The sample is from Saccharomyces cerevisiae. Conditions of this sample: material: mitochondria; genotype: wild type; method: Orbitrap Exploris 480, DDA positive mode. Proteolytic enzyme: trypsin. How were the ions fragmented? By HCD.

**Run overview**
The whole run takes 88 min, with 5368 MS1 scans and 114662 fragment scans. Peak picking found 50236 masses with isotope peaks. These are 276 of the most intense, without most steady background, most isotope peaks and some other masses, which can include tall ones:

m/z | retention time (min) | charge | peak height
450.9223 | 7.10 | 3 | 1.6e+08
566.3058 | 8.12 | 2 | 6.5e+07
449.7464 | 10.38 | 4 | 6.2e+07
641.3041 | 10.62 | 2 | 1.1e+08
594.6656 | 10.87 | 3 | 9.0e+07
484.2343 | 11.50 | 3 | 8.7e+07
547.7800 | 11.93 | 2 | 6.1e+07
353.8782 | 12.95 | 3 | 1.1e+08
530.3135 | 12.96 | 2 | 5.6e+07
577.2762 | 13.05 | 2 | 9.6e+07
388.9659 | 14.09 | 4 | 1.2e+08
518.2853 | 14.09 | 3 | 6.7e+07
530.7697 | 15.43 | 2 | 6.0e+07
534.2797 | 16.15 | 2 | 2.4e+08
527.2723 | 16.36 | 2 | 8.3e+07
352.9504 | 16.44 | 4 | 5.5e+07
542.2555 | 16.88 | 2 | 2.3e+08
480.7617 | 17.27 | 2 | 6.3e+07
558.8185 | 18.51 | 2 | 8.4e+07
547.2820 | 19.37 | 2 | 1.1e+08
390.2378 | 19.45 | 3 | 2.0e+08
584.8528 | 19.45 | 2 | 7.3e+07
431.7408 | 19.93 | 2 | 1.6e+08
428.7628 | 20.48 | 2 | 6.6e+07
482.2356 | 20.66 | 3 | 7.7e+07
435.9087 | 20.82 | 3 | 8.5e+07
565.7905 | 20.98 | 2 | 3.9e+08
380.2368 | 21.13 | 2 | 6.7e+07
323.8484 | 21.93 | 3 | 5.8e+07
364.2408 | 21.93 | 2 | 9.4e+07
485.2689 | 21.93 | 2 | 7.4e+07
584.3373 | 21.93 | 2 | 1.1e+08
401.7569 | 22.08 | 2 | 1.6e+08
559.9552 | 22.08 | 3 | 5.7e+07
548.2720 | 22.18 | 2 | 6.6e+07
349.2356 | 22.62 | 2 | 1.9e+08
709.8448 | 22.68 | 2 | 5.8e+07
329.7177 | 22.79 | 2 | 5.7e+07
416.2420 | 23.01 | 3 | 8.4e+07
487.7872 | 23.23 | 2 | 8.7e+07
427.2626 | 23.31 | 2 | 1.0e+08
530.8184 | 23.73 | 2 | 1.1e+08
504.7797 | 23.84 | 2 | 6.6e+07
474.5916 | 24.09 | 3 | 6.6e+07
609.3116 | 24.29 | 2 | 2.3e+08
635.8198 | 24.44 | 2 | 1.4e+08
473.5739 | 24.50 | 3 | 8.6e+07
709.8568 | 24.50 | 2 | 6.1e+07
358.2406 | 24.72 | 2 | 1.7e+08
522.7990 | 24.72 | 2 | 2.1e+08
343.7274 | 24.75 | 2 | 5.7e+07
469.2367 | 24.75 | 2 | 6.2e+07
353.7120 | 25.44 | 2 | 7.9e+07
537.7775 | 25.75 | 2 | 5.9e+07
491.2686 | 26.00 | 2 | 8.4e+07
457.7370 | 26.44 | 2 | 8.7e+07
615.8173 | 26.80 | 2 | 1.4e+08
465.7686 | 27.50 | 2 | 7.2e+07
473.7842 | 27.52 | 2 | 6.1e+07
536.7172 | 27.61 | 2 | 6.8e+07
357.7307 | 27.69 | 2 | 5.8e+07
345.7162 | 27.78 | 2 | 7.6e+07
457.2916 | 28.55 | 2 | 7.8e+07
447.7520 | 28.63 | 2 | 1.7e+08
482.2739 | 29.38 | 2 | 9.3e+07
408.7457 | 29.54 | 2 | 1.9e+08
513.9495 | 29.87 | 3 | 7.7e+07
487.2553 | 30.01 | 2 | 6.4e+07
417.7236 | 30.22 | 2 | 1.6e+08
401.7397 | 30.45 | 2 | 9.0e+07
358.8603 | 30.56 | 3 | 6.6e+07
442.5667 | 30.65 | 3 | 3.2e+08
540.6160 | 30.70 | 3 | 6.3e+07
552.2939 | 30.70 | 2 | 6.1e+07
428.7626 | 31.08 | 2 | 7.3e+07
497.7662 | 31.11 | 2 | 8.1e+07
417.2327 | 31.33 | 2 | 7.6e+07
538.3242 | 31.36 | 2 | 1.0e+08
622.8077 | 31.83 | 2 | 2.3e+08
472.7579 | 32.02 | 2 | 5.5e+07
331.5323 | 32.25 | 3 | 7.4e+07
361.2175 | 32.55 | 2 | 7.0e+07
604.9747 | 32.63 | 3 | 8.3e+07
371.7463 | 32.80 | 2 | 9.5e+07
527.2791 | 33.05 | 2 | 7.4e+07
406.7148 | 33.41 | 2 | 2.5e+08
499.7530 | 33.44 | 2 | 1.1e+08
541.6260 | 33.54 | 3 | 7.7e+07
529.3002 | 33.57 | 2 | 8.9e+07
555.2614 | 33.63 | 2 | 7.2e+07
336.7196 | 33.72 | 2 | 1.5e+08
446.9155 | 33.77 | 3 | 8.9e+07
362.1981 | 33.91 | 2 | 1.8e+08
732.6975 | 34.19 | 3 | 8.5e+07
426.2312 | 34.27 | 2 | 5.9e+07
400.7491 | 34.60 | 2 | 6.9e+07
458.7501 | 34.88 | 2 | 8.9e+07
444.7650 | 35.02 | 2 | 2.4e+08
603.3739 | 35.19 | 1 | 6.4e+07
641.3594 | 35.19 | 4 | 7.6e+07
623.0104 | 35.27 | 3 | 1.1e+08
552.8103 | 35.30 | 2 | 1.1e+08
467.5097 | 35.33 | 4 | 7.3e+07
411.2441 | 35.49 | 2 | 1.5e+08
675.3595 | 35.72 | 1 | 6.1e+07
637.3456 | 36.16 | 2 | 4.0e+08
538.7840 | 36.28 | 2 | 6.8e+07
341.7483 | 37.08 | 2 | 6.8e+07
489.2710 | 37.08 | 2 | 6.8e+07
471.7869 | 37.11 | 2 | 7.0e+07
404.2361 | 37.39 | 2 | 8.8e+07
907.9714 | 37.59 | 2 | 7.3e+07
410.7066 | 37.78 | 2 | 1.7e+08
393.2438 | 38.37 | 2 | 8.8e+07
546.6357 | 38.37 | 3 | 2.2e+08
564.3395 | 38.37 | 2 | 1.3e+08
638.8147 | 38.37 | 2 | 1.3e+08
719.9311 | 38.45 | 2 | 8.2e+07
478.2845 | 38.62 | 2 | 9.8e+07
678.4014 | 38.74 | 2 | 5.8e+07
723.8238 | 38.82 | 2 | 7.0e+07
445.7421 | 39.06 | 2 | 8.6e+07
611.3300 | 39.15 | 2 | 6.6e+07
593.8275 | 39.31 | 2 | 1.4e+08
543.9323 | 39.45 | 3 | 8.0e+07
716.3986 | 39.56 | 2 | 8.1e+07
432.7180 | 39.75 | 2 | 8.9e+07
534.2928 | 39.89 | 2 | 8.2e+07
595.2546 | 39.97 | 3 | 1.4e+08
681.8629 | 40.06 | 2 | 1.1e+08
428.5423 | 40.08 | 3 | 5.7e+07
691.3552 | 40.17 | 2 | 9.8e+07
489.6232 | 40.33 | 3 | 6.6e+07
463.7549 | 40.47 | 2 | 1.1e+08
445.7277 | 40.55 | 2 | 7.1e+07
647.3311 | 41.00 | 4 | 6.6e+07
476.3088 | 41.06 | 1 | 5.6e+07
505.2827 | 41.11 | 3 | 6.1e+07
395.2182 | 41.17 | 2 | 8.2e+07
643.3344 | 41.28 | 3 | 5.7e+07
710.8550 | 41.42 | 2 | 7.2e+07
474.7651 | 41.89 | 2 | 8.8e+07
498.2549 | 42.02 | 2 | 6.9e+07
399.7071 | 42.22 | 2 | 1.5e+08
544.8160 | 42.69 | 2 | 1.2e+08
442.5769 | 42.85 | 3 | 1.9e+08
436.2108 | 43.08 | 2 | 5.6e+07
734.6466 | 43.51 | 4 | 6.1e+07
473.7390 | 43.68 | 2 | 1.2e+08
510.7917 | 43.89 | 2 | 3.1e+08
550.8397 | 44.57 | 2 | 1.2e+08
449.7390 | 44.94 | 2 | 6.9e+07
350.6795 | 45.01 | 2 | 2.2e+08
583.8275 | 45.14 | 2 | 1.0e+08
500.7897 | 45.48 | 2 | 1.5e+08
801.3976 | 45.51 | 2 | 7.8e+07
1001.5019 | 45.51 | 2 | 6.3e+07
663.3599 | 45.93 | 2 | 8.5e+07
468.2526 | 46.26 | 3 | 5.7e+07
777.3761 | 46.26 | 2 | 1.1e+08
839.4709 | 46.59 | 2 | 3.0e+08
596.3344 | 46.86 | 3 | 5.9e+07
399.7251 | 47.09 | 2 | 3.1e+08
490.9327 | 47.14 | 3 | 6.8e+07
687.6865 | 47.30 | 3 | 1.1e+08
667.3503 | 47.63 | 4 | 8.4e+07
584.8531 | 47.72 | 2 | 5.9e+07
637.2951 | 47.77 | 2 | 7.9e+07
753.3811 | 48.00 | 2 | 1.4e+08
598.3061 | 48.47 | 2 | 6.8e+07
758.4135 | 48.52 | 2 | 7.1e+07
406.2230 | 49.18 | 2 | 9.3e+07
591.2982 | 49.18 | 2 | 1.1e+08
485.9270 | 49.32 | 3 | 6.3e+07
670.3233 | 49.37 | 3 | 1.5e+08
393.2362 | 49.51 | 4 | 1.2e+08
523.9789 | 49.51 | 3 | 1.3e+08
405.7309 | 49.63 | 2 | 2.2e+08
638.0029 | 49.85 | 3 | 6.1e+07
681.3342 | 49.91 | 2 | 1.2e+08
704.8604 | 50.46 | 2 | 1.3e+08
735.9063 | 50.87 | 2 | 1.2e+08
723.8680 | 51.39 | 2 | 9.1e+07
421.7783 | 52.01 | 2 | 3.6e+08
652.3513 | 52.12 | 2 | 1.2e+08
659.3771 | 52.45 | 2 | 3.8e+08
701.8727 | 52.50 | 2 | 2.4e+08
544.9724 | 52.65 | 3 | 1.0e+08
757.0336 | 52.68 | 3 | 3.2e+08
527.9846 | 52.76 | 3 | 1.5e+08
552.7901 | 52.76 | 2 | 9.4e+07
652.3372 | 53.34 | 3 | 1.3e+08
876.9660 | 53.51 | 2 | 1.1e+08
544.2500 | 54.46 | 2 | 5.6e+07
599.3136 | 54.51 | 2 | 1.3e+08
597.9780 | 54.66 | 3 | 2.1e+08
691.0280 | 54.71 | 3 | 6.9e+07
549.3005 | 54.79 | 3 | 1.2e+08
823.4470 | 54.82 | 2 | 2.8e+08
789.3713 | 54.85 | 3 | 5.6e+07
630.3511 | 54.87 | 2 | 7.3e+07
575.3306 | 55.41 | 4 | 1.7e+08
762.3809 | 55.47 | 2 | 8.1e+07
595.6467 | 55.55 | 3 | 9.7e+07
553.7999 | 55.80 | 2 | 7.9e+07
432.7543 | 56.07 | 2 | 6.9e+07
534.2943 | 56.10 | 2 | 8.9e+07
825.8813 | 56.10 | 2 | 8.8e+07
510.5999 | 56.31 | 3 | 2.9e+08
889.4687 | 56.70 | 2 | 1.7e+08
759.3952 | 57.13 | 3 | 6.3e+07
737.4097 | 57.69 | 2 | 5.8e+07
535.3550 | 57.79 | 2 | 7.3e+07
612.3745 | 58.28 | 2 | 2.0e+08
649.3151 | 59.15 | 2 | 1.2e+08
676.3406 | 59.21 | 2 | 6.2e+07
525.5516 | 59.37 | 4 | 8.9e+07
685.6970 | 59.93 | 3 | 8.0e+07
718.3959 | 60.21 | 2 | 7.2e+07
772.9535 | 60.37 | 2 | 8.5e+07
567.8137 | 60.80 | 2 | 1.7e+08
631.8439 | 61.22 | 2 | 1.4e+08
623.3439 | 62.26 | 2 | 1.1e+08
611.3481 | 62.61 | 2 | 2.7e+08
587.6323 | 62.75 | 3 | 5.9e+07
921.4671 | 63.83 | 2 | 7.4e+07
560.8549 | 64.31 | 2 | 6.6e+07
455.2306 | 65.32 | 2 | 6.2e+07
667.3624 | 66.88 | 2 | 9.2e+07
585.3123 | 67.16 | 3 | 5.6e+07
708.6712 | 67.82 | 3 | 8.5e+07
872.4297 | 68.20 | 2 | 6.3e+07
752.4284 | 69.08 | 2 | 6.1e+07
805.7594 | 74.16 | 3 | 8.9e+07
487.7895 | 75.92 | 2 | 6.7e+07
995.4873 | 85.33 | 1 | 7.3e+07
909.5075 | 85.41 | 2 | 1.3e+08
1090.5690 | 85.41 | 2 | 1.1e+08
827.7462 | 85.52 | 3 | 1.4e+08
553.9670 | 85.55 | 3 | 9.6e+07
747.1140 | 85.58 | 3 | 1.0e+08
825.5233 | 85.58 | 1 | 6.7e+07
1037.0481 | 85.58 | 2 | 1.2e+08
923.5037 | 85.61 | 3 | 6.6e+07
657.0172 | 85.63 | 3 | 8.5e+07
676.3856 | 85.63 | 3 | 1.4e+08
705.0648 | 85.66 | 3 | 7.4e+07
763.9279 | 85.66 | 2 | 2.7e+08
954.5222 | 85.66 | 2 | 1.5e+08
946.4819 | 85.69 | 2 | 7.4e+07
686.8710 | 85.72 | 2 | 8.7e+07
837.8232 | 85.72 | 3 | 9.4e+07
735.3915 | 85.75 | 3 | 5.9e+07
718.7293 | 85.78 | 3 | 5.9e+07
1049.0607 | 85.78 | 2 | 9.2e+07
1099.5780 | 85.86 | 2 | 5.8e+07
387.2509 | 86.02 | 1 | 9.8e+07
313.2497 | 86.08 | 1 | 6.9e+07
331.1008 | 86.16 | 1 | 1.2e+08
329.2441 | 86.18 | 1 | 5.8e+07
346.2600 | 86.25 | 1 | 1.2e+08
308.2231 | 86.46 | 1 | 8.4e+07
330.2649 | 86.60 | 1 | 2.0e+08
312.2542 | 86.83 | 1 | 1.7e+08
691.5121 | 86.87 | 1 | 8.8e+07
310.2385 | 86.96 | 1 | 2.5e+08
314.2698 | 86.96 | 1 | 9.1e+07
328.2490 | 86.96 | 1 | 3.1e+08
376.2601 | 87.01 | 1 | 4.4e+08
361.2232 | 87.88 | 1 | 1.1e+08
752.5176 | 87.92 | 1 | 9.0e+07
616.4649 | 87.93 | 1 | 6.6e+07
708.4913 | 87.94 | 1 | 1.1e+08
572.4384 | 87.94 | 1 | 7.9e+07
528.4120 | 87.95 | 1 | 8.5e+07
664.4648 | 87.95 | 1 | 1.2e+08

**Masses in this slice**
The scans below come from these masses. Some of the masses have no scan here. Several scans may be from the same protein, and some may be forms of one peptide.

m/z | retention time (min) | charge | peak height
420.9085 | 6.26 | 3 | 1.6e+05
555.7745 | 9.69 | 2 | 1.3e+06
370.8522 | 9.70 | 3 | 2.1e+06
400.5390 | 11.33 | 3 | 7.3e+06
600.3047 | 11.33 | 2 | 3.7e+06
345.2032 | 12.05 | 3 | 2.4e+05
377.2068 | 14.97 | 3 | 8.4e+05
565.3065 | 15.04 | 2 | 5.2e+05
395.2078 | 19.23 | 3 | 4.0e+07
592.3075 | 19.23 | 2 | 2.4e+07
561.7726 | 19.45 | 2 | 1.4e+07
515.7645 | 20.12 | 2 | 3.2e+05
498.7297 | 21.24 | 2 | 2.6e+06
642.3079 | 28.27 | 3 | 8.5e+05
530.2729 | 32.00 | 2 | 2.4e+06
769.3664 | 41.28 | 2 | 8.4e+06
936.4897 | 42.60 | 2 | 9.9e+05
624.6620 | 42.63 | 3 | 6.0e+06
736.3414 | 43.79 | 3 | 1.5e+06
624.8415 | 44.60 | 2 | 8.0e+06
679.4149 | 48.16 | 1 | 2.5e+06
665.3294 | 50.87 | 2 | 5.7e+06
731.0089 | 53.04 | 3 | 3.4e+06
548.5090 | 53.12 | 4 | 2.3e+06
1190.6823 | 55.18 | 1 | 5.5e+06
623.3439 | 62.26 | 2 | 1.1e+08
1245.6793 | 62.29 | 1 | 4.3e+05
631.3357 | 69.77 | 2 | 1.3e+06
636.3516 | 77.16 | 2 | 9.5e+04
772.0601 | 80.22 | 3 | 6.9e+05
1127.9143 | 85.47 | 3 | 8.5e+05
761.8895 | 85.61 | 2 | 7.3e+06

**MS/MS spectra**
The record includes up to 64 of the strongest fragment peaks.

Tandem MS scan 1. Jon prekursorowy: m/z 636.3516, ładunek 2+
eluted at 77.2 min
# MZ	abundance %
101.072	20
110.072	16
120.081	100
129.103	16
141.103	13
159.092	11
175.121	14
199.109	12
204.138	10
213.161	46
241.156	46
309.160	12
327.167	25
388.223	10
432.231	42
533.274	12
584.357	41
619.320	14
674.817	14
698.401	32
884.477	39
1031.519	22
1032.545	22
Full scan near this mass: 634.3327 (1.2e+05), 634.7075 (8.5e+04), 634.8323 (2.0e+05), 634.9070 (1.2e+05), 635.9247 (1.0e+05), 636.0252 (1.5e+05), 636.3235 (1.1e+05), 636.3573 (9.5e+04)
Possible identities:
* [Delta:H(2)C(2)]-TLFWNPVVNR (0.85)
* other (0.15)
Assignments:
m/z 120.08: imm. F
m/z 159.09: imm. W
m/z 175.12: y1+
m/z 213.16: a2+
m/z 241.16: b2+
m/z 388.22: b3+
m/z 584.36: y5+
m/z 698.40: y6+
m/z 884.48: b7+

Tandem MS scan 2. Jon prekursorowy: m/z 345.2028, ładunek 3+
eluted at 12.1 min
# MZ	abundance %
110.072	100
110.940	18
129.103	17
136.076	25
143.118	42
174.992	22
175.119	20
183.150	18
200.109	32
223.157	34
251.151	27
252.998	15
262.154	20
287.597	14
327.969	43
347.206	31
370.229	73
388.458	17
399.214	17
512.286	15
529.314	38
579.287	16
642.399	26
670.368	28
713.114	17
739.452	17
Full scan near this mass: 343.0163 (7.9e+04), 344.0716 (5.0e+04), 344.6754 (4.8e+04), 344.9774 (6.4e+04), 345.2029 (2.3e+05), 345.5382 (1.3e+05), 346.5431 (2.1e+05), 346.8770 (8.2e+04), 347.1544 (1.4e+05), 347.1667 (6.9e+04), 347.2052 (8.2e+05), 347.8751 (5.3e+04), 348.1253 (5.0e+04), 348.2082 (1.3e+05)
Possible identities:
* LHISALHSR (0.99)
Assignments:
m/z 110.07: imm. H
m/z 175.12: y1+
m/z 200.11: y3++
m/z 223.16: a2+
m/z 251.15: b2+
m/z 262.15: y2+
m/z 399.21: y3+
m/z 512.29: y4+
m/z 670.37: y6+

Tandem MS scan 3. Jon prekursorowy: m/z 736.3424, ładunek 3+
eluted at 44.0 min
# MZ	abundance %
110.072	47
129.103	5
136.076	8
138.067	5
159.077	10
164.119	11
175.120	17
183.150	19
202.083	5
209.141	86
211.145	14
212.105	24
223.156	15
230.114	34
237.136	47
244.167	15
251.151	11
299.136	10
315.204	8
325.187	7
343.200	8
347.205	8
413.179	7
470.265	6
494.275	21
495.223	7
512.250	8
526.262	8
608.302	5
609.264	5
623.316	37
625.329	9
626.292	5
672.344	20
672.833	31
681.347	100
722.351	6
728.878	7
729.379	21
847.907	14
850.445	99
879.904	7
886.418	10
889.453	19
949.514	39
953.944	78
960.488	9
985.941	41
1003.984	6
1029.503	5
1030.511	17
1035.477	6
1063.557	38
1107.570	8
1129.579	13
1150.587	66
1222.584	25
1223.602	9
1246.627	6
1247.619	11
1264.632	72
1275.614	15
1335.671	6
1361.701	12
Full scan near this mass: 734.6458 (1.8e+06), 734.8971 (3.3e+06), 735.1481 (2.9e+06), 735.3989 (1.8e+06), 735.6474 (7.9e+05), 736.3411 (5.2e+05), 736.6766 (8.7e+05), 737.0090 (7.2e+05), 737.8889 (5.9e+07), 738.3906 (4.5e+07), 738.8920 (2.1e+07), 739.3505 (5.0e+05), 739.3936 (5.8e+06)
Possible identities:
* HVPDSEWPRDYEFM[Oxidation]NIR (0.90)
Assignments:
m/z 110.07: imm. H
m/z 136.08: imm. Y
m/z 175.12: y1+
m/z 209.14: a2+
m/z 237.14: b2+
m/z 847.91: y13-CH4SO++
m/z 879.90: y13++
m/z 953.94: y15-CH4SO++
m/z 985.94: y15++
m/z 1035.48: y16++

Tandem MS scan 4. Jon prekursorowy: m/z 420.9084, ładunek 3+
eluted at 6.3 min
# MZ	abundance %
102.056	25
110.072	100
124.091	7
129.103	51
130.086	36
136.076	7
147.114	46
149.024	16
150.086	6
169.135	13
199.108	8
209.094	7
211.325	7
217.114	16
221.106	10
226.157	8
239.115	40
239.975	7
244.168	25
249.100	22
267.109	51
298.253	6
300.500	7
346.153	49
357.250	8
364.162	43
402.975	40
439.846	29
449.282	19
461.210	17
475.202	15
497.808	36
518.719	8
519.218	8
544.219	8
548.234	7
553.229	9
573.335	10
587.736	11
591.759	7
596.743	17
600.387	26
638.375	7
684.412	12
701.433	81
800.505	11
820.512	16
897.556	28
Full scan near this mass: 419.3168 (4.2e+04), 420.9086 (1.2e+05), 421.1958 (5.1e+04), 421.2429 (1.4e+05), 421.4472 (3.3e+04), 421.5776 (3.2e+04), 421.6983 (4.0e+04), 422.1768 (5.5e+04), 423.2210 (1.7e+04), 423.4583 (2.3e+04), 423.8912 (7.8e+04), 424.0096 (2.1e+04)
Possible identities:
* HEPPVTSRPIK (0.99)
Assignments:
m/z 102.06: imm. E
m/z 110.07: imm. H
m/z 129.10: y1-H2O+
m/z 130.09: y1-NH3+
m/z 147.11: y1+
m/z 239.12: a2+
m/z 249.10: b2-H2O+
m/z 267.11: b2+
m/z 346.15: b3-H2O+
m/z 357.25: y3+
m/z 364.16: b3+
m/z 449.28: y8++
m/z 461.21: b4+
m/z 497.81: y9++
m/z 600.39: y5+
m/z 684.41: y6-NH3+
m/z 701.43: y6+
m/z 800.51: y7+
m/z 897.56: y8+

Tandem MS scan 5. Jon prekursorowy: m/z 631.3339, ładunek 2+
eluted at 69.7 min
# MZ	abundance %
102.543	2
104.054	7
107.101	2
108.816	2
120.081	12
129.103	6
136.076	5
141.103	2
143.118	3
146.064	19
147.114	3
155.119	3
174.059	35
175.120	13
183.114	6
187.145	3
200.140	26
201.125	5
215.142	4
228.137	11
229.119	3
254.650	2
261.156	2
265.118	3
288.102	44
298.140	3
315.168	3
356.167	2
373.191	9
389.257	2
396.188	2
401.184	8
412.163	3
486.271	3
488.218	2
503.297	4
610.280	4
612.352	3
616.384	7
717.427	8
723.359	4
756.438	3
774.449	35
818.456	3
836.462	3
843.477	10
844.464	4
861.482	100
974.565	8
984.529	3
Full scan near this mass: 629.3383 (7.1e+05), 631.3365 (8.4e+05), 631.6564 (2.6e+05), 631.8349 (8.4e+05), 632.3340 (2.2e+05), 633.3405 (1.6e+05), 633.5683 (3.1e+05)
Possible identities:
* [Acetyl]-MNISGTLNTLR (0.99)
Assignments:
m/z 104.05: imm. M
m/z 146.06: a1+
m/z 174.06: b1+
m/z 175.12: y1+
m/z 183.11: internal IS-H2O
m/z 187.15: internal TL-CO
m/z 200.14: internal NI-CO
m/z 201.13: internal IS
m/z 215.14: internal TL
m/z 228.14: internal NI
m/z 288.10: b2+
m/z 315.17: internal NIS
m/z 373.19: a3+
m/z 401.18: b3+
m/z 486.27: y4-NH3+
m/z 488.22: b4+
m/z 503.30: y4+
m/z 616.38: y5+
m/z 717.43: y6+
m/z 756.44: y7-H2O+
m/z 774.45: y7+
m/z 843.48: y8-H2O+
m/z 861.48: y8+
m/z 974.57: y9+

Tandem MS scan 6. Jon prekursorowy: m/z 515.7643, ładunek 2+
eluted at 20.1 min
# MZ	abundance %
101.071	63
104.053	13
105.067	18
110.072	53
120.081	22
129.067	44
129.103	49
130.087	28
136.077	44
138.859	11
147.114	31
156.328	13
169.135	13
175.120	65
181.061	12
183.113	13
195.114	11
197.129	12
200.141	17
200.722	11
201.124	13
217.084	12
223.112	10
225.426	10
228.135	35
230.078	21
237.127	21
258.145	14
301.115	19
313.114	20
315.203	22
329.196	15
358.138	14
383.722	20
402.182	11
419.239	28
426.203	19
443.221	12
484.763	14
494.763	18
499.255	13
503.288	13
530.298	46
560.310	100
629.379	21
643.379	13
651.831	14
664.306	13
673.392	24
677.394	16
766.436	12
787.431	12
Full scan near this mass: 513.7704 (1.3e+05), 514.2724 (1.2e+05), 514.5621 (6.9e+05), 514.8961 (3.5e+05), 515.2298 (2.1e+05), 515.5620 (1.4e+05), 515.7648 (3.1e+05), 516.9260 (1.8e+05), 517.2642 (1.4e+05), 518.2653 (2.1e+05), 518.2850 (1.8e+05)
Possible identities:
* GADNIGDQLK (0.99)
Assignments:
m/z 101.07: a2+
m/z 129.07: b2+
m/z 129.10: y1-H2O+
m/z 130.09: y1-NH3+
m/z 147.11: y1+
m/z 301.12: internal ADN
m/z 358.14: b4+
m/z 443.22: y8-NH3++
m/z 503.29: y4+
m/z 560.31: y5+
m/z 673.39: y6+
m/z 787.43: y7+

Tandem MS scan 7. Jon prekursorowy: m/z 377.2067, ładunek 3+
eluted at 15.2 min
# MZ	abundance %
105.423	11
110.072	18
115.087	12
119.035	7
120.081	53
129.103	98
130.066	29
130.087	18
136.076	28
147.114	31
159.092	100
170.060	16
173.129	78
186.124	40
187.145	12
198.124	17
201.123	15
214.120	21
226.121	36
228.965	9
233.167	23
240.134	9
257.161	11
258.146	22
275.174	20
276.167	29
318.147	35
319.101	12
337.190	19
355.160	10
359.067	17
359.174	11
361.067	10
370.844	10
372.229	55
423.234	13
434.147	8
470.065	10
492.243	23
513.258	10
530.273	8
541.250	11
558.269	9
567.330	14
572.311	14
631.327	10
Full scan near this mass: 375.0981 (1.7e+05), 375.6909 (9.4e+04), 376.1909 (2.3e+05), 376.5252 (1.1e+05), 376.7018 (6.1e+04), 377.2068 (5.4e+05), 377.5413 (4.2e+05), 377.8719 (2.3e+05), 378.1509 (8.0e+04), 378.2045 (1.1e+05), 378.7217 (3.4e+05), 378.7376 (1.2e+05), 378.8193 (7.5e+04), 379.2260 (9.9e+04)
Possible identities:
* SLKENWPQK (0.98)
Assignments:
m/z 129.10: y1-H2O+
m/z 130.09: y1-NH3+
m/z 147.11: y1+
m/z 159.09: imm. W
m/z 173.13: a2+
m/z 201.12: b2+
m/z 257.16: y2-H2O+
m/z 258.15: y2-NH3+
m/z 275.17: y2+
m/z 372.23: y3+
m/z 492.24: b8++
m/z 558.27: internal KENW
m/z 572.31: b5+

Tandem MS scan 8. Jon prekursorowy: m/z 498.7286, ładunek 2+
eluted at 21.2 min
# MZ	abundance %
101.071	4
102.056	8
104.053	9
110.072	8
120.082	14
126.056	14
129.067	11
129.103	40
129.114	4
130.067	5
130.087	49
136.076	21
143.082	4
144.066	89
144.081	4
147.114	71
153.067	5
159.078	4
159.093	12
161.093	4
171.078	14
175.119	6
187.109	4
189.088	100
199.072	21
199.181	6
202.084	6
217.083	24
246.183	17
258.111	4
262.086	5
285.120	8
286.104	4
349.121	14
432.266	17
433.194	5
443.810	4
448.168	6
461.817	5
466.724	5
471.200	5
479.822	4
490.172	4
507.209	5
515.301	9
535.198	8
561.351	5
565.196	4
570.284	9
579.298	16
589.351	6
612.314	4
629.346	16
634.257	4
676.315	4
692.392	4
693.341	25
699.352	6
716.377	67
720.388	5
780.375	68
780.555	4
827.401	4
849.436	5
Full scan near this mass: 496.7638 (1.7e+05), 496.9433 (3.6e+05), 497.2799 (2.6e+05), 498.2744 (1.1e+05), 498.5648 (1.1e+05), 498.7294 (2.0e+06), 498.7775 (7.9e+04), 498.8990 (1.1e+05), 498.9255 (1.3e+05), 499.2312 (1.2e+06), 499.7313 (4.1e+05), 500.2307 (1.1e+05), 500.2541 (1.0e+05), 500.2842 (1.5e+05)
Possible identities:
* DTSNM[Oxidation]WVK (0.99)
Assignments:
m/z 104.05: imm. M
m/z 129.10: y1-H2O+
m/z 130.09: y1-NH3+
m/z 147.11: y1+
m/z 159.09: imm. W
m/z 189.09: a2+
m/z 199.07: b2-H2O+
m/z 202.08: internal SN
m/z 217.08: b2+
m/z 246.18: y2+
m/z 262.09: internal NM[Oxidation]
m/z 286.10: b3-H2O+
m/z 349.12: internal SNM[Oxidation]
m/z 432.27: y3+
m/z 433.19: internal M[Oxidation]WV
m/z 448.17: internal NM[Oxidation]W
m/z 515.30: y4-CH4SO+
m/z 535.20: internal SNM[Oxidation]W
m/z 565.20: b5+
m/z 579.30: y4+
m/z 629.35: y5-CH4SO+
m/z 676.32: y5-NH3+
m/z 693.34: y5+
m/z 716.38: y6-CH4SO+
m/z 780.38: y6+

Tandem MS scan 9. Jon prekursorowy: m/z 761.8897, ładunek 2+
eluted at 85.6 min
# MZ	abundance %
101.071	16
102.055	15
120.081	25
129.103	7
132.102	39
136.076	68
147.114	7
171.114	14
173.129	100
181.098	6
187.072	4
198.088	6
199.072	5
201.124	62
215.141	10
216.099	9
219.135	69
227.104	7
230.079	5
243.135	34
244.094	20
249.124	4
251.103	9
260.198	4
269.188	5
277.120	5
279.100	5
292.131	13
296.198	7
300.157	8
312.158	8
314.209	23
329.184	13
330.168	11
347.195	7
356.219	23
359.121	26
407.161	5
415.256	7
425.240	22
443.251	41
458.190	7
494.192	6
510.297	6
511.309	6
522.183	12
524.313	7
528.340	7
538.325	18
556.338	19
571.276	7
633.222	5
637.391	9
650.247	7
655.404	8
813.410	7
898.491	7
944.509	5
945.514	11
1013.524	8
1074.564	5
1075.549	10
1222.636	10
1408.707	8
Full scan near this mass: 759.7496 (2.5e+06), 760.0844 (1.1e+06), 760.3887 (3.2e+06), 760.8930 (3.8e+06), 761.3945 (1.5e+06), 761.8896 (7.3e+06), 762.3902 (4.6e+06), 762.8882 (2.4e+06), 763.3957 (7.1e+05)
Possible identities:
* SILELVNEDYQSI (0.99)
Assignments:
m/z 101.07: imm. Q
m/z 102.06: imm. E
m/z 132.10: y1+
m/z 136.08: imm. Y
m/z 173.13: a2+
m/z 198.09: internal QS-H2O
m/z 201.12: b2+
m/z 215.14: internal LE-CO
m/z 216.10: internal QS
m/z 219.14: y2+
m/z 243.14: internal LE
m/z 244.09: internal NE
m/z 251.10: internal DY-CO
m/z 279.10: internal DY
m/z 292.13: internal YQ
m/z 296.20: b3-H2O+
m/z 314.21: b3+
m/z 329.18: y3-H2O+
m/z 330.17: y3-NH3+
m/z 347.20: y3+
m/z 356.22: internal ILE
m/z 359.12: internal NED
m/z 407.16: internal DYQ
m/z 415.26: a4+
m/z 425.24: b4-H2O+
m/z 443.25: b4+
m/z 458.19: internal VNED
m/z 494.19: internal DYQS
m/z 522.18: internal NEDY
m/z 528.34: a5+
m/z 538.33: b5-H2O+
m/z 556.34: b5+
m/z 637.39: b6-H2O+
m/z 655.40: b6+
m/z 898.49: b8+
m/z 1013.52: b9+

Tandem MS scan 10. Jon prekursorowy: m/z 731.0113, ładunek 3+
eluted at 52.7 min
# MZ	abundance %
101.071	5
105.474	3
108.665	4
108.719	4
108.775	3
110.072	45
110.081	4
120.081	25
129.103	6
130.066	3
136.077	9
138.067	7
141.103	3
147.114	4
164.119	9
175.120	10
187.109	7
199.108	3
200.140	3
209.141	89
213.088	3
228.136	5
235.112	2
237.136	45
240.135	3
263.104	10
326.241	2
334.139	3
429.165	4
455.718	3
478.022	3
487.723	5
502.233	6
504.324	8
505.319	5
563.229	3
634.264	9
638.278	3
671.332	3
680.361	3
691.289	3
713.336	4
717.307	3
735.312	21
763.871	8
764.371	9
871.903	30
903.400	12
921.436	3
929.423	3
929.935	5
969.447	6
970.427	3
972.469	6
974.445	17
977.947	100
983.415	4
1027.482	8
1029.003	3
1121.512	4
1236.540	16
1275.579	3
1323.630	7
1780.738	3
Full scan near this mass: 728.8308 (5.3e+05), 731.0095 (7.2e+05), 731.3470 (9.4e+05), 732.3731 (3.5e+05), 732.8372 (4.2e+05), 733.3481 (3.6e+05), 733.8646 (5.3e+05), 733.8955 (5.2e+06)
Compared with scan 3, the neutral mass is about 15.99 Da lighter. The peaks in common include scan 3's b2+ and y1+. Shifted by that mass, divided by the ion's charge: that scan's y13++ to 871.90, y15++ to 977.95, y16++ to 1027.48.
Possible identities:
* HVPDSEWPRDYEFMNIR (0.99)
Assignments:
m/z 110.07: imm. H
m/z 120.08: imm. F
m/z 136.08: imm. Y
m/z 175.12: y1+
m/z 200.14: internal NI-CO
m/z 209.14: a2+
m/z 213.09: internal PD
m/z 228.14: internal NI
m/z 237.14: b2+
m/z 429.17: internal PDSE
m/z 680.36: y5+
m/z 763.87: y11++
m/z 764.37: y11++ isotope
m/z 871.90: y13++
m/z 929.42: y14++
m/z 969.45: y15-NH3++
m/z 972.47: y7+
m/z 977.95: y15++
m/z 1027.48: y16++
m/z 1323.63: y10-NH3+

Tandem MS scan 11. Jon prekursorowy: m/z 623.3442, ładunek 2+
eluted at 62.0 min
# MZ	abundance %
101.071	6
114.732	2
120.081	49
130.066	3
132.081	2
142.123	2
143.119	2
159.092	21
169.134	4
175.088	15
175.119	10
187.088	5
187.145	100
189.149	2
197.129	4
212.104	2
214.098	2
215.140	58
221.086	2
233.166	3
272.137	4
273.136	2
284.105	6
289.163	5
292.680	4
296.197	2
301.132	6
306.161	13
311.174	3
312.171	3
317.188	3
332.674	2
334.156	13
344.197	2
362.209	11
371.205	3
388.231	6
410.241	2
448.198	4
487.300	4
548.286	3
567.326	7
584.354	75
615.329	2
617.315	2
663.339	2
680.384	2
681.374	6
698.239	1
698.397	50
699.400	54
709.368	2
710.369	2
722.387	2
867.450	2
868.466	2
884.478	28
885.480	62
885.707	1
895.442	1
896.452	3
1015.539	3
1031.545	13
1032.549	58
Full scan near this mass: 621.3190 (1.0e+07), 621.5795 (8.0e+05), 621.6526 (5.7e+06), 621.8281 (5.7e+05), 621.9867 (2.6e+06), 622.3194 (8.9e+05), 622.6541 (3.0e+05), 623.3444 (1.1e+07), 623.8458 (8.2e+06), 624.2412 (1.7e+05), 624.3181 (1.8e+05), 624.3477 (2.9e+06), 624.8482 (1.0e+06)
Compared with scan 1, the neutral mass is about 26.01 Da lighter. Shared peaks include that scan's y1+, y5+ and y6+. Shifted by that mass: scan 1's b2+ to 215.14, b3+ to 362.21.
Possible identities:
* TLFWNPVVNR (0.99)
Assignments:
m/z 120.08: imm. F
m/z 159.09: imm. W
m/z 175.12: y1+
m/z 187.15: a2+
m/z 197.13: b2-H2O+
m/z 212.10: internal NP
m/z 215.14: b2+
m/z 272.14: y2-NH3+
m/z 273.14: internal WN-CO
m/z 289.16: y2+
m/z 292.68: y5++
m/z 296.20: internal PVV
m/z 301.13: internal WN
m/z 306.16: internal FW-CO
m/z 311.17: internal NPV
m/z 334.16: internal FW
m/z 344.20: b3-H2O+
m/z 362.21: b3+
m/z 371.21: y3-NH3+
m/z 388.23: y3+
m/z 410.24: internal NPVV
m/z 448.20: internal FWN
m/z 487.30: y4+
m/z 548.29: b4+
m/z 567.33: y5-NH3+
m/z 584.35: y5+
m/z 681.37: y6-NH3+
m/z 698.40: y6+
m/z 867.45: y7-NH3+
m/z 884.48: y7+
m/z 1031.55: y8+

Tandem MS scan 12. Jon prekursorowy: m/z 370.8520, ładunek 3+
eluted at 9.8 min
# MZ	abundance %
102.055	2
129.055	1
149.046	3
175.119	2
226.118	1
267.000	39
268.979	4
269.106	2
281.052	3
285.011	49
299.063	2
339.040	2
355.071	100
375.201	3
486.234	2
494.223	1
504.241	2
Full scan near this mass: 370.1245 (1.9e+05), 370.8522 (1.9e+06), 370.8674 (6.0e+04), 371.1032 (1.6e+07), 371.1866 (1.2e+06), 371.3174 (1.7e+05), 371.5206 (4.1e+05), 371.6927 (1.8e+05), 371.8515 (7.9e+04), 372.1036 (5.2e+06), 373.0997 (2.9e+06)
Possible identities:
* MHPQLEAER (0.90)
Assignments:
m/z 102.06: imm. E
m/z 175.12: y1+
m/z 269.11: b2+
m/z 375.20: y3+
m/z 486.23: y4-H2O+
m/z 494.22: b4+
m/z 504.24: y4+

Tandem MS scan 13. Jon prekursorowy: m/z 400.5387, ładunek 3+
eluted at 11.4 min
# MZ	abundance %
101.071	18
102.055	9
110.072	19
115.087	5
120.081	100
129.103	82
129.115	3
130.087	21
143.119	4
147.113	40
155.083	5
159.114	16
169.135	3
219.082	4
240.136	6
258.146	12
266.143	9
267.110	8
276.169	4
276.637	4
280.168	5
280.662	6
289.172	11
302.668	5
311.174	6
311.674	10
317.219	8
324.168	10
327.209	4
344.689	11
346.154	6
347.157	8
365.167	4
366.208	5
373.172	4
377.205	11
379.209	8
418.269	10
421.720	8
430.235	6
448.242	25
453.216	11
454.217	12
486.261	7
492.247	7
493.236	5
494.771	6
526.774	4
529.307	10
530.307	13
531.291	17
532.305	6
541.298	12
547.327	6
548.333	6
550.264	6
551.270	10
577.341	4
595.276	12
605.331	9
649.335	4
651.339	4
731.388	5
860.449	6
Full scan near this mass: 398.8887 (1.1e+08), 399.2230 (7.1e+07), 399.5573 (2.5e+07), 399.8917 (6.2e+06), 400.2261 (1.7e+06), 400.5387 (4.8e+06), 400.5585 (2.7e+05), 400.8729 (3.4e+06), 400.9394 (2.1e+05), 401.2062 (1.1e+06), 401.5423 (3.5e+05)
Possible identities:
* FKESLM[Oxidation]ATEK (0.99)
Assignments:
m/z 102.06: imm. E
m/z 120.08: imm. F
m/z 129.10: y1-H2O+
m/z 130.09: y1-NH3+
m/z 147.11: y1+
m/z 258.15: y2-H2O+
m/z 276.17: b2+
m/z 377.21: y3+
m/z 379.21: p-CH4SO+++
m/z 430.24: y4-H2O+
m/z 448.24: y4+
m/z 454.22: b8-NH3++
m/z 492.25: b4+
m/z 494.77: y9-CH4SO++
m/z 526.77: y9++
m/z 577.34: a5+
m/z 595.28: y5+
m/z 605.33: b5+
m/z 860.45: b8-CH4SO+

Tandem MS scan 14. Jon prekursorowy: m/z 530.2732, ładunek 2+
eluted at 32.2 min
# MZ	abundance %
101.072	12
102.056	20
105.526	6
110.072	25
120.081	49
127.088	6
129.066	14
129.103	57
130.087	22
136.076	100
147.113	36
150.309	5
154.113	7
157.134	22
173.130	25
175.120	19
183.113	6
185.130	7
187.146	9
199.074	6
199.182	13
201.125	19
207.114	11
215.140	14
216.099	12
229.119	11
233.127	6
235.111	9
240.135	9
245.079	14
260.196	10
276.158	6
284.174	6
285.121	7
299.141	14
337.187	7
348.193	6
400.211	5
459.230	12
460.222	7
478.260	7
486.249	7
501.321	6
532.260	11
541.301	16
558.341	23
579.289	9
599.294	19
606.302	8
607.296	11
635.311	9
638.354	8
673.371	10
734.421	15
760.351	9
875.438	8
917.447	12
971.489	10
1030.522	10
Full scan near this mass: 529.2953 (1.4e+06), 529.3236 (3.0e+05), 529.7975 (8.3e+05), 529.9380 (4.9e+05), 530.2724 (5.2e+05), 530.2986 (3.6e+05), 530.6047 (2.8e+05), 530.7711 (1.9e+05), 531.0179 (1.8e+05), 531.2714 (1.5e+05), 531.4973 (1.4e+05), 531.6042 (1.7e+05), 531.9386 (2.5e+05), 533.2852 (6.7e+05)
Possible identities: not identified

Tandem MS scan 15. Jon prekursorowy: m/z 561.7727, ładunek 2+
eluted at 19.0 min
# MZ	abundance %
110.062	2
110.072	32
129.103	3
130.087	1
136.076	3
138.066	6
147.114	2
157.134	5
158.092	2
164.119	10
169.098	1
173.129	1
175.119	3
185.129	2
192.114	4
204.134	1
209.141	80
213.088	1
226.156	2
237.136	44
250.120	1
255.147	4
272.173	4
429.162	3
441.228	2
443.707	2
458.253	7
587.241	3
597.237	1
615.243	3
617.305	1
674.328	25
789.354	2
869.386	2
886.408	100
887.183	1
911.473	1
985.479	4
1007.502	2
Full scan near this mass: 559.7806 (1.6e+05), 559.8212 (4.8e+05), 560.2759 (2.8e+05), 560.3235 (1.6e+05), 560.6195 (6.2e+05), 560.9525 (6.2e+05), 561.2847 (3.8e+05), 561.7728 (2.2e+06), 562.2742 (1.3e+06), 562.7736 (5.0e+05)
Compared with scan 10, this peptide measures about 1068.48 Da lighter. Recurring here: that scan's b2+ and y1+. Shifted by that mass, divided by the ion's charge: scan 10's y15++ to 443.71 (y7++ here).
Possible identities:
* HVPDSEWPR (0.99)
Assignments:
m/z 110.07: imm. H
m/z 158.09: y1-NH3+
m/z 175.12: y1+
m/z 209.14: a2+
m/z 213.09: internal PD
m/z 237.14: b2+
m/z 255.15: y2-NH3+
m/z 272.17: y2+
m/z 429.16: internal PDSE
m/z 441.23: y3-NH3+
m/z 443.71: y7++
m/z 458.25: y3+
m/z 615.24: internal PDSEW
m/z 674.33: y5+
m/z 789.35: y6+
m/z 869.39: y7-NH3+
m/z 886.41: y7+
m/z 985.48: y8+

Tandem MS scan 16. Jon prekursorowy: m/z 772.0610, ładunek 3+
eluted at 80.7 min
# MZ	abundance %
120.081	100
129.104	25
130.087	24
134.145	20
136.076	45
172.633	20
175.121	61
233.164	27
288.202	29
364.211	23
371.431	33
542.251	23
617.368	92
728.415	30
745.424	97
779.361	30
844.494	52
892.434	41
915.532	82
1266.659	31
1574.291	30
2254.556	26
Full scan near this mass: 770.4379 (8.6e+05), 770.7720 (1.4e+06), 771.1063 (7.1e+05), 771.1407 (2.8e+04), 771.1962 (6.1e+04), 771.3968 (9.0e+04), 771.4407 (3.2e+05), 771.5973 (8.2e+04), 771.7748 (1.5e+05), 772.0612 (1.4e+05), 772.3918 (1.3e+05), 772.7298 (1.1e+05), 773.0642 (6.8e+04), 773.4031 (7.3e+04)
Possible identities:
* AYHFLM[Oxidation]LFDSSAAVQSEILR (0.90)
Assignments:
m/z 120.08: imm. F
m/z 136.08: imm. Y
m/z 175.12: y1+
m/z 288.20: y2+
m/z 364.21: y6-H2O++
m/z 617.37: y5+
m/z 745.42: y6+
m/z 779.36: b6+
m/z 844.49: y7+
m/z 892.43: b7+
m/z 915.53: y8+

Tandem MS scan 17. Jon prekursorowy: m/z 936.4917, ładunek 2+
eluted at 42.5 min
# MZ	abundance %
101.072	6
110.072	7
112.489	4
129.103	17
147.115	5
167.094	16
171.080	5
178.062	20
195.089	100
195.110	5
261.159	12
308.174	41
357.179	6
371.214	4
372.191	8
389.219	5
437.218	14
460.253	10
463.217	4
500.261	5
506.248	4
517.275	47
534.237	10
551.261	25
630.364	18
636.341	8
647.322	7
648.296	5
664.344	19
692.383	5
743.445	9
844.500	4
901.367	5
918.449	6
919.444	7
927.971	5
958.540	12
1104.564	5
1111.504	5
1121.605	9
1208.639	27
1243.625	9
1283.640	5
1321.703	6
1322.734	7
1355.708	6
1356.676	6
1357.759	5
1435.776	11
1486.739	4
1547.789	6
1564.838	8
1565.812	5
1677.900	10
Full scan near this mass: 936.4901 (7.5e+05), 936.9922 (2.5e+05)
Possible identities:
* GHLENISYNTLIGAQNK (0.99)
Assignments:
m/z 101.07: imm. Q
m/z 110.07: imm. H
m/z 129.10: y1-H2O+
m/z 147.12: y1+
m/z 167.09: a2+
m/z 195.09: b2+
m/z 261.16: y2+
m/z 308.17: b3+
m/z 357.18: internal LEN
m/z 372.19: y3-NH3+
m/z 389.22: y3+
m/z 437.22: b4+
m/z 460.25: y4+
m/z 500.26: y5-NH3+
m/z 517.28: y5+
m/z 534.24: b5-NH3+
m/z 551.26: b5+
m/z 630.36: y6+
m/z 647.32: b6-NH3+
m/z 664.34: b6+
m/z 743.45: y7+
m/z 844.50: y8+
m/z 927.97: p-NH3++
m/z 958.54: y9+
m/z 1104.56: y10-NH3+
m/z 1121.61: y10+
m/z 1208.64: y11+
m/z 1321.70: y12+
m/z 1355.71: b12+
m/z 1435.78: y13+
m/z 1547.79: y14-NH3+
m/z 1564.84: y14+
m/z 1677.90: y15+

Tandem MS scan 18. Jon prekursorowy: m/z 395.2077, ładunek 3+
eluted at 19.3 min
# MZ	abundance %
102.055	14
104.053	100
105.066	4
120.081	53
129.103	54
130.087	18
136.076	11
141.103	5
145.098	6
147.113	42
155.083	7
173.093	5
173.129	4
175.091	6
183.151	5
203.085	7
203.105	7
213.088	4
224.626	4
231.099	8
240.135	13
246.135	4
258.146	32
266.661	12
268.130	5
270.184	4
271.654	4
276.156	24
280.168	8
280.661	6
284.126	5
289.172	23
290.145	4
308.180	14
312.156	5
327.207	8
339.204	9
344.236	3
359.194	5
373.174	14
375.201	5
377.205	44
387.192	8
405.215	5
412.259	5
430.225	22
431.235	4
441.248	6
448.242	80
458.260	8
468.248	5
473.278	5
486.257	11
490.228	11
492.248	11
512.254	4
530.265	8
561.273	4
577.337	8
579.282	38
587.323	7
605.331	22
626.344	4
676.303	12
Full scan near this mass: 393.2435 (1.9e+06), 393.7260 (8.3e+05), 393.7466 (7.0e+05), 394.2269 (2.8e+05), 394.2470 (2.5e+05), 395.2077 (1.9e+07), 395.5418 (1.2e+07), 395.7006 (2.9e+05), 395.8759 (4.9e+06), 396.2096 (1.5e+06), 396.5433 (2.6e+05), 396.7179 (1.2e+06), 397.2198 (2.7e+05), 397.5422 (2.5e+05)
Against scan 13, this peptide measures about 15.99 Da lighter. The peaks in common include that scan's b4+, b5+, y1+, y3+ and y4+. Moved by the same mass: scan 13's y5+ to 579.28.
Possible identities:
* FKESLMATEK (0.99)
Assignments:
m/z 102.06: imm. E
m/z 104.05: imm. M
m/z 120.08: imm. F
m/z 129.10: y1-H2O+
m/z 130.09: y1-NH3+
m/z 145.10: internal AT-CO
m/z 147.11: y1+
m/z 155.08: internal AT-H2O
m/z 173.09: internal AT
m/z 175.09: internal MA-CO
m/z 203.09: internal MA
m/z 203.11: internal TE-CO
m/z 213.09: internal TE-H2O
m/z 224.63: y4++
m/z 231.10: internal TE
m/z 258.15: y2-H2O+
m/z 276.16: y2+
m/z 290.15: y5++
m/z 359.19: y3-H2O+
m/z 377.21: y3+
m/z 405.22: b3+
m/z 448.24: y4+
m/z 458.26: internal KESL
m/z 492.25: b4+
m/z 561.27: y5-H2O+
m/z 577.34: a5+
m/z 579.28: y5+
m/z 587.32: b5-H2O+
m/z 605.33: b5+

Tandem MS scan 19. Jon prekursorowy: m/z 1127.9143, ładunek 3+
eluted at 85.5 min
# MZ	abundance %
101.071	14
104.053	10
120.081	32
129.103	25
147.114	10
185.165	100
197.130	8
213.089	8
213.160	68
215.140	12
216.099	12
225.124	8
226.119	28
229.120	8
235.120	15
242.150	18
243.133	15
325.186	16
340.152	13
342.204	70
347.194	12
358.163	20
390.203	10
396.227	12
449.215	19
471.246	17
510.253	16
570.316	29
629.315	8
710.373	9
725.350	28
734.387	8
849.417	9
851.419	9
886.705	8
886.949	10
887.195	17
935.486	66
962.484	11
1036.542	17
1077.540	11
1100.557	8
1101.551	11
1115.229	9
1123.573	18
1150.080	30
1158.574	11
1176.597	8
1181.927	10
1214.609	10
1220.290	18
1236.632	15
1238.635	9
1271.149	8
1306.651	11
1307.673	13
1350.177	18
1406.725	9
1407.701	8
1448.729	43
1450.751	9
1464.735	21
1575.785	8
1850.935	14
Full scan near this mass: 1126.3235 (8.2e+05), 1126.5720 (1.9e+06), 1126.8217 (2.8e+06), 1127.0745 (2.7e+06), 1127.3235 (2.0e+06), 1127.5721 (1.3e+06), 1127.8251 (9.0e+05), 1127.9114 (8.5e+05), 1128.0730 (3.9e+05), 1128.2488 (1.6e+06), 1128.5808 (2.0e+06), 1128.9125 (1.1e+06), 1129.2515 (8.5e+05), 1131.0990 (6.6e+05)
Possible identities:
* VIEIDLSAIEPHVN[Deamidated]GPFTPDLSTPISQYAEK (0.90)
Assignments:
m/z 101.07: imm. Q
m/z 120.08: imm. F
m/z 129.10: y1-H2O+
m/z 147.11: y1+
m/z 185.17: a2+
m/z 213.09: internal PD
m/z 213.16: b2+
m/z 215.14: internal IE-CO
m/z 216.10: internal SQ
m/z 225.12: internal IE-H2O
m/z 229.12: internal ID
m/z 235.12: internal PH
m/z 243.13: internal IE
m/z 340.15: internal EID-H2O
m/z 342.20: b3+
m/z 347.19: y3+
m/z 358.16: internal EID
m/z 449.22: internal PHVN[Deamidated]
m/z 471.25: internal IEID
m/z 510.25: y4+
m/z 570.32: b5+
m/z 725.35: y6+
m/z 935.49: y8+
m/z 1036.54: y9+
m/z 1101.55: y20++
m/z 1123.57: y10+
m/z 1150.08: y21++
m/z 1214.61: y22++
m/z 1236.63: y11+
m/z 1271.15: y23++
m/z 1306.65: y24++
m/z 1350.18: y25++
m/z 1406.73: y26++
m/z 1448.73: y13+
m/z 1850.94: y17+

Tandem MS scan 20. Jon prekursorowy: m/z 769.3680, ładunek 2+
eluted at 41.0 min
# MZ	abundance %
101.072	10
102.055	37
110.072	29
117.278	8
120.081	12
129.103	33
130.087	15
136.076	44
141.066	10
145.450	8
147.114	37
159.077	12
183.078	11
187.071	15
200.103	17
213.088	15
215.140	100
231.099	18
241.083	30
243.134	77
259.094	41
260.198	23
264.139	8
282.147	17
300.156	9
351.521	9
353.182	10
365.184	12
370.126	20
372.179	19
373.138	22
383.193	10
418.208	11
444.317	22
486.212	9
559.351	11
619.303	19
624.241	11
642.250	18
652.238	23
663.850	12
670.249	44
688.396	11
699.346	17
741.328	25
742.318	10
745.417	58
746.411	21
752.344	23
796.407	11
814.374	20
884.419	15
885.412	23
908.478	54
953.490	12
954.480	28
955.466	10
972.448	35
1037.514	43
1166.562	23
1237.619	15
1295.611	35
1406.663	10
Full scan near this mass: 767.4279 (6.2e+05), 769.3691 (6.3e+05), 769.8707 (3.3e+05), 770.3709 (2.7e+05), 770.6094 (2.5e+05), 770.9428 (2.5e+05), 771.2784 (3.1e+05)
Possible identities:
* IEEEEYGEDAILK (0.99)
Assignments:
m/z 102.06: imm. E
m/z 129.10: y1-H2O+
m/z 130.09: y1-NH3+
m/z 136.08: imm. Y
m/z 147.11: y1+
m/z 159.08: internal GE-CO
m/z 187.07: internal GE
m/z 215.14: a2+
m/z 231.10: internal EE-CO
m/z 241.08: internal EE-H2O
m/z 243.13: b2+
m/z 259.09: internal EE
m/z 260.20: y2+
m/z 300.16: internal DAI
m/z 372.18: b3+
m/z 373.14: internal GEDA
m/z 444.32: y4+
m/z 559.35: y5+
m/z 688.40: y6+
m/z 745.42: y7+
m/z 908.48: y8+
m/z 1037.51: y9+
m/z 1166.56: y10+
m/z 1295.61: y11+
m/z 1406.66: y12-H2O+

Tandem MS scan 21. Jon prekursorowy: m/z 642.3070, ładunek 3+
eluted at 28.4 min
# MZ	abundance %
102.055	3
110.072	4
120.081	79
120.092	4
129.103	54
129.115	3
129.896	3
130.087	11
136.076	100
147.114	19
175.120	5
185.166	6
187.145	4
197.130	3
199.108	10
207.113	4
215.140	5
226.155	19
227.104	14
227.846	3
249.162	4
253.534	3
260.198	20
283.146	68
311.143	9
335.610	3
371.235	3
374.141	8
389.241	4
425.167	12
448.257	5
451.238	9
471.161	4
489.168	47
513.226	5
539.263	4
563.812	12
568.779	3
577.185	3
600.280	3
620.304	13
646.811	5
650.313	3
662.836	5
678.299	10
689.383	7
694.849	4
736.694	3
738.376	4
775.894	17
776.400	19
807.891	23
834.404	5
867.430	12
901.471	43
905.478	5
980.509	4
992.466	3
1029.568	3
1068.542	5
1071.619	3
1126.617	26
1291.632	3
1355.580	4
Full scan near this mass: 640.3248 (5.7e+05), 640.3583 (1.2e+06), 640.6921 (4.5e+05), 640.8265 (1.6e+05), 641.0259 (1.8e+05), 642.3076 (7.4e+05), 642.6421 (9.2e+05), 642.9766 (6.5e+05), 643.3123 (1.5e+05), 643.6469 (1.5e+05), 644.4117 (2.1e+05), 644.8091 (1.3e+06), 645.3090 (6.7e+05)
Possible identities:
* FYPEM[Oxidation]DPKPDSNVEIK (0.99)
Assignments:
m/z 102.06: imm. E
m/z 120.08: imm. F
m/z 129.10: y1-H2O+
m/z 130.09: y1-NH3+
m/z 136.08: imm. Y
m/z 147.11: y1+
m/z 199.11: internal PE-CO
m/z 226.16: internal PK
m/z 227.10: internal PE
m/z 260.20: y2+
m/z 283.15: a2+
m/z 311.14: b2+
m/z 371.24: y3-H2O+
m/z 374.14: internal PEM[Oxidation]
m/z 389.24: y3+
m/z 451.24: y8++
m/z 489.17: internal PEM[Oxidation]D
m/z 563.81: y10++
m/z 689.38: y6+
m/z 694.85: y12++
m/z 775.89: y14-CH4SO++
m/z 776.40: y14-CH4SO++ isotope
m/z 807.89: y14++
m/z 901.47: y8+
m/z 1029.57: y9+
m/z 1126.62: y10+

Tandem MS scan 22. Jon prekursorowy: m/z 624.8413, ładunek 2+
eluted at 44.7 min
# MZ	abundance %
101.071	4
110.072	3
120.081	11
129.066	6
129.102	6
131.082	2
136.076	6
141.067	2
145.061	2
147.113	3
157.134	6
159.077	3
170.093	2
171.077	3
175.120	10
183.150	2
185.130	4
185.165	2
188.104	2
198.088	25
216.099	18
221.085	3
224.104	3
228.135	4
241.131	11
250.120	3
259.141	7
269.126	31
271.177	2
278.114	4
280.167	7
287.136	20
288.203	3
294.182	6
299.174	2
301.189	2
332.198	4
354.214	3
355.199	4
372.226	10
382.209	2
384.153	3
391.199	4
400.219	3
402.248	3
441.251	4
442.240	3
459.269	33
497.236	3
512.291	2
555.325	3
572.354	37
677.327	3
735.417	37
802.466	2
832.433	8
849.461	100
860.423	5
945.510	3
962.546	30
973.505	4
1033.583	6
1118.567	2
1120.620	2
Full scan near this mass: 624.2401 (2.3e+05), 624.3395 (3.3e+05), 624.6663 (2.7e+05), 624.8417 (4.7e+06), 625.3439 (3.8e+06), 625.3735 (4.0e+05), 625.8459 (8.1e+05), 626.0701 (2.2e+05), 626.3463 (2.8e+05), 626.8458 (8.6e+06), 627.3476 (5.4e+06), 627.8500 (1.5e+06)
Possible identities:
* AGSAINYIGNIR (0.99)
Assignments:
m/z 101.07: a2+
m/z 129.07: b2+
m/z 131.08: internal SA-CO
m/z 136.08: imm. Y
m/z 141.07: internal SA-H2O
m/z 145.06: internal GS
m/z 157.13: internal AI-CO
m/z 159.08: internal SA
m/z 175.12: y1+
m/z 185.13: internal AI
m/z 188.10: a3+
m/z 198.09: b3-H2O+
m/z 216.10: b3+
m/z 228.14: internal IN
m/z 250.12: internal NY-CO
m/z 259.14: a4+
m/z 269.13: b4-H2O+
m/z 271.18: y2-NH3+
m/z 278.11: internal NY
m/z 287.14: b4+
m/z 288.20: y2+
m/z 299.17: internal AIN
m/z 372.23: a5+
m/z 382.21: b5-H2O+
m/z 391.20: internal INY
m/z 400.22: b5+
m/z 402.25: y3+
m/z 442.24: y4-NH3+
m/z 459.27: y4+
m/z 497.24: b6-NH3+
m/z 555.33: y5-NH3+
m/z 572.35: y5+
m/z 677.33: b7+
m/z 735.42: y6+
m/z 832.43: y7-NH3+
m/z 849.46: y7+
m/z 962.55: y8+
m/z 1033.58: y9+
m/z 1120.62: y10+

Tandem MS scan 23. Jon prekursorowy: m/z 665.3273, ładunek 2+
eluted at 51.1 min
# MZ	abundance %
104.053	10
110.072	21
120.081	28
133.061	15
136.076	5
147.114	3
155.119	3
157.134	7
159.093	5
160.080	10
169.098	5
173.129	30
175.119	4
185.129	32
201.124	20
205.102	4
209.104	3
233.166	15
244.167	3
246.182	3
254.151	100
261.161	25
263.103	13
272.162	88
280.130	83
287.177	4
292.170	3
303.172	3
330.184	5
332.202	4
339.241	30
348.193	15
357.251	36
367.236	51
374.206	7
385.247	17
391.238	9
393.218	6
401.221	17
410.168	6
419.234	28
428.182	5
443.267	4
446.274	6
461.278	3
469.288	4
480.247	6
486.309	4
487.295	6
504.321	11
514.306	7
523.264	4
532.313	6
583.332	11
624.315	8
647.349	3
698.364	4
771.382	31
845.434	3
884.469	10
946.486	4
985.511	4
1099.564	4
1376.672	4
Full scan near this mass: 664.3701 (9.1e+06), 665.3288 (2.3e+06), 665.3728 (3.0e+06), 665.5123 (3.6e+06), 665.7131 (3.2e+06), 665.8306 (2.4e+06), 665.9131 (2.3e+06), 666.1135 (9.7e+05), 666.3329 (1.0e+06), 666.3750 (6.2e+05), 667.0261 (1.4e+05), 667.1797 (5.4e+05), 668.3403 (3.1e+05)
Possible identities:
* ETNTIFTSFNR (0.90)
Assignments:
m/z 120.08: imm. F
m/z 175.12: y1+
m/z 428.18: b4-H2O+
m/z 523.26: y4+
m/z 624.32: y5+
m/z 771.38: y6+
m/z 884.47: y7+
m/z 985.51: y8+
m/z 1099.56: y9+

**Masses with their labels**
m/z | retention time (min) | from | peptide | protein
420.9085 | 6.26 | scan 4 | HEPPVTSRPIK | PUS9
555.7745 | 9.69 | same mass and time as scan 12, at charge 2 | MHPQLEAER | CMC2
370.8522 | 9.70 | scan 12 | MHPQLEAER | CMC2
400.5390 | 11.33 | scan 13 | FKESLM[Oxidation]ATEK | COX13
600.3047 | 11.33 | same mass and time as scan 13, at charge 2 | FKESLM[Oxidation]ATEK | COX13
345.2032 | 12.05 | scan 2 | LHISALHSR | ACC1
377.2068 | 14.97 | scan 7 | SLKENWPQK | ACO2
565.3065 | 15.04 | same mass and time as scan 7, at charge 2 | SLKENWPQK | ACO2
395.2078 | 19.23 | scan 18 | FKESLMATEK | COX13
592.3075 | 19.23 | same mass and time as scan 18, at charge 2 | FKESLMATEK | COX13
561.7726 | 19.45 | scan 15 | HVPDSEWPR | COX13
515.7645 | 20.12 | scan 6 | GADNIGDQLK | PUS9
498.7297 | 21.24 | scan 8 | DTSNM[Oxidation]WVK | COX13
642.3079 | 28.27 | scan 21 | FYPEM[Oxidation]DPKPDSNVEIK | ACO2
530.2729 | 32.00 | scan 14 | unassigned | -
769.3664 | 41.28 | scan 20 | IEEEEYGEDAILK | CMC2
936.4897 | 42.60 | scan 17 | GHLENISYNTLIGAQNK | ACO2
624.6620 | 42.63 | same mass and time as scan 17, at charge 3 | GHLENISYNTLIGAQNK | ACO2
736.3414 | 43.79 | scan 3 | HVPDSEWPRDYEFM[Oxidation]NIR | COX13
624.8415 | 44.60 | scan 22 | AGSAINYIGNIR | ACO2
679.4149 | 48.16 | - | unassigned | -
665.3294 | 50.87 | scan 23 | ETNTIFTSFNR | ACO2
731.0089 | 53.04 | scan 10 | HVPDSEWPRDYEFMNIR | COX13
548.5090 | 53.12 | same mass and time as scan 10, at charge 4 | HVPDSEWPRDYEFMNIR | COX13
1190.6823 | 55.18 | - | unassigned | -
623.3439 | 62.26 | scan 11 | TLFWNPVVNR | COX13
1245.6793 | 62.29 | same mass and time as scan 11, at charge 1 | TLFWNPVVNR | COX13
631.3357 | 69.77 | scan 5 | [Acetyl]-MNISGTLNTLR | GEP4
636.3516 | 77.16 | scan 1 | [Delta:H(2)C(2)]-TLFWNPVVNR | COX13
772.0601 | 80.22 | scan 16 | AYHFLM[Oxidation]LFDSSAAVQSEILR | MRP17
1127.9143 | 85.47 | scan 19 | VIEIDLSAIEPHVN[Deamidated]GPFTPDLSTPISQYAEK | ACO2
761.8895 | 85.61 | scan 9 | SILELVNEDYQSI | MRP17

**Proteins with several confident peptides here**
- Scans 1, 3, 8, 10, 11, 13, 15 and 18: 5 peptides of Cytochrome c oxidase subunit 13, mitochondrial (COX13, P32799). These scans cover residues 33-42, 46-53, 86-102 and 114-123 of its 129 residues.
- Scans 4 and 6: 2 peptides of tRNA pseudouridine(32) synthase, mitochondrial (PUS9, Q12069). These scans cover residues 179-189 and 253-262 of its 462 residues.
- Scans 7, 17, 19, 21, 22 and 23: 6 peptides of Homocitrate dehydratase, mitochondrial (ACO2, P39533). These scans cover residues 337-376, 466-476, 546-561, 611-627 and 775-786 of its 789 residues.
- Scans 9 and 16: 2 peptides of Small ribosomal subunit protein bS6m (MRP17, P28778). These scans cover residues 64-83 and 119-131 of its 131 residues.
- Scans 12 and 20: 2 peptides of COX assembly mitochondrial protein 2 (CMC2, Q3E7A4). These scans cover residues 1-9 and 76-88 of its 109 residues.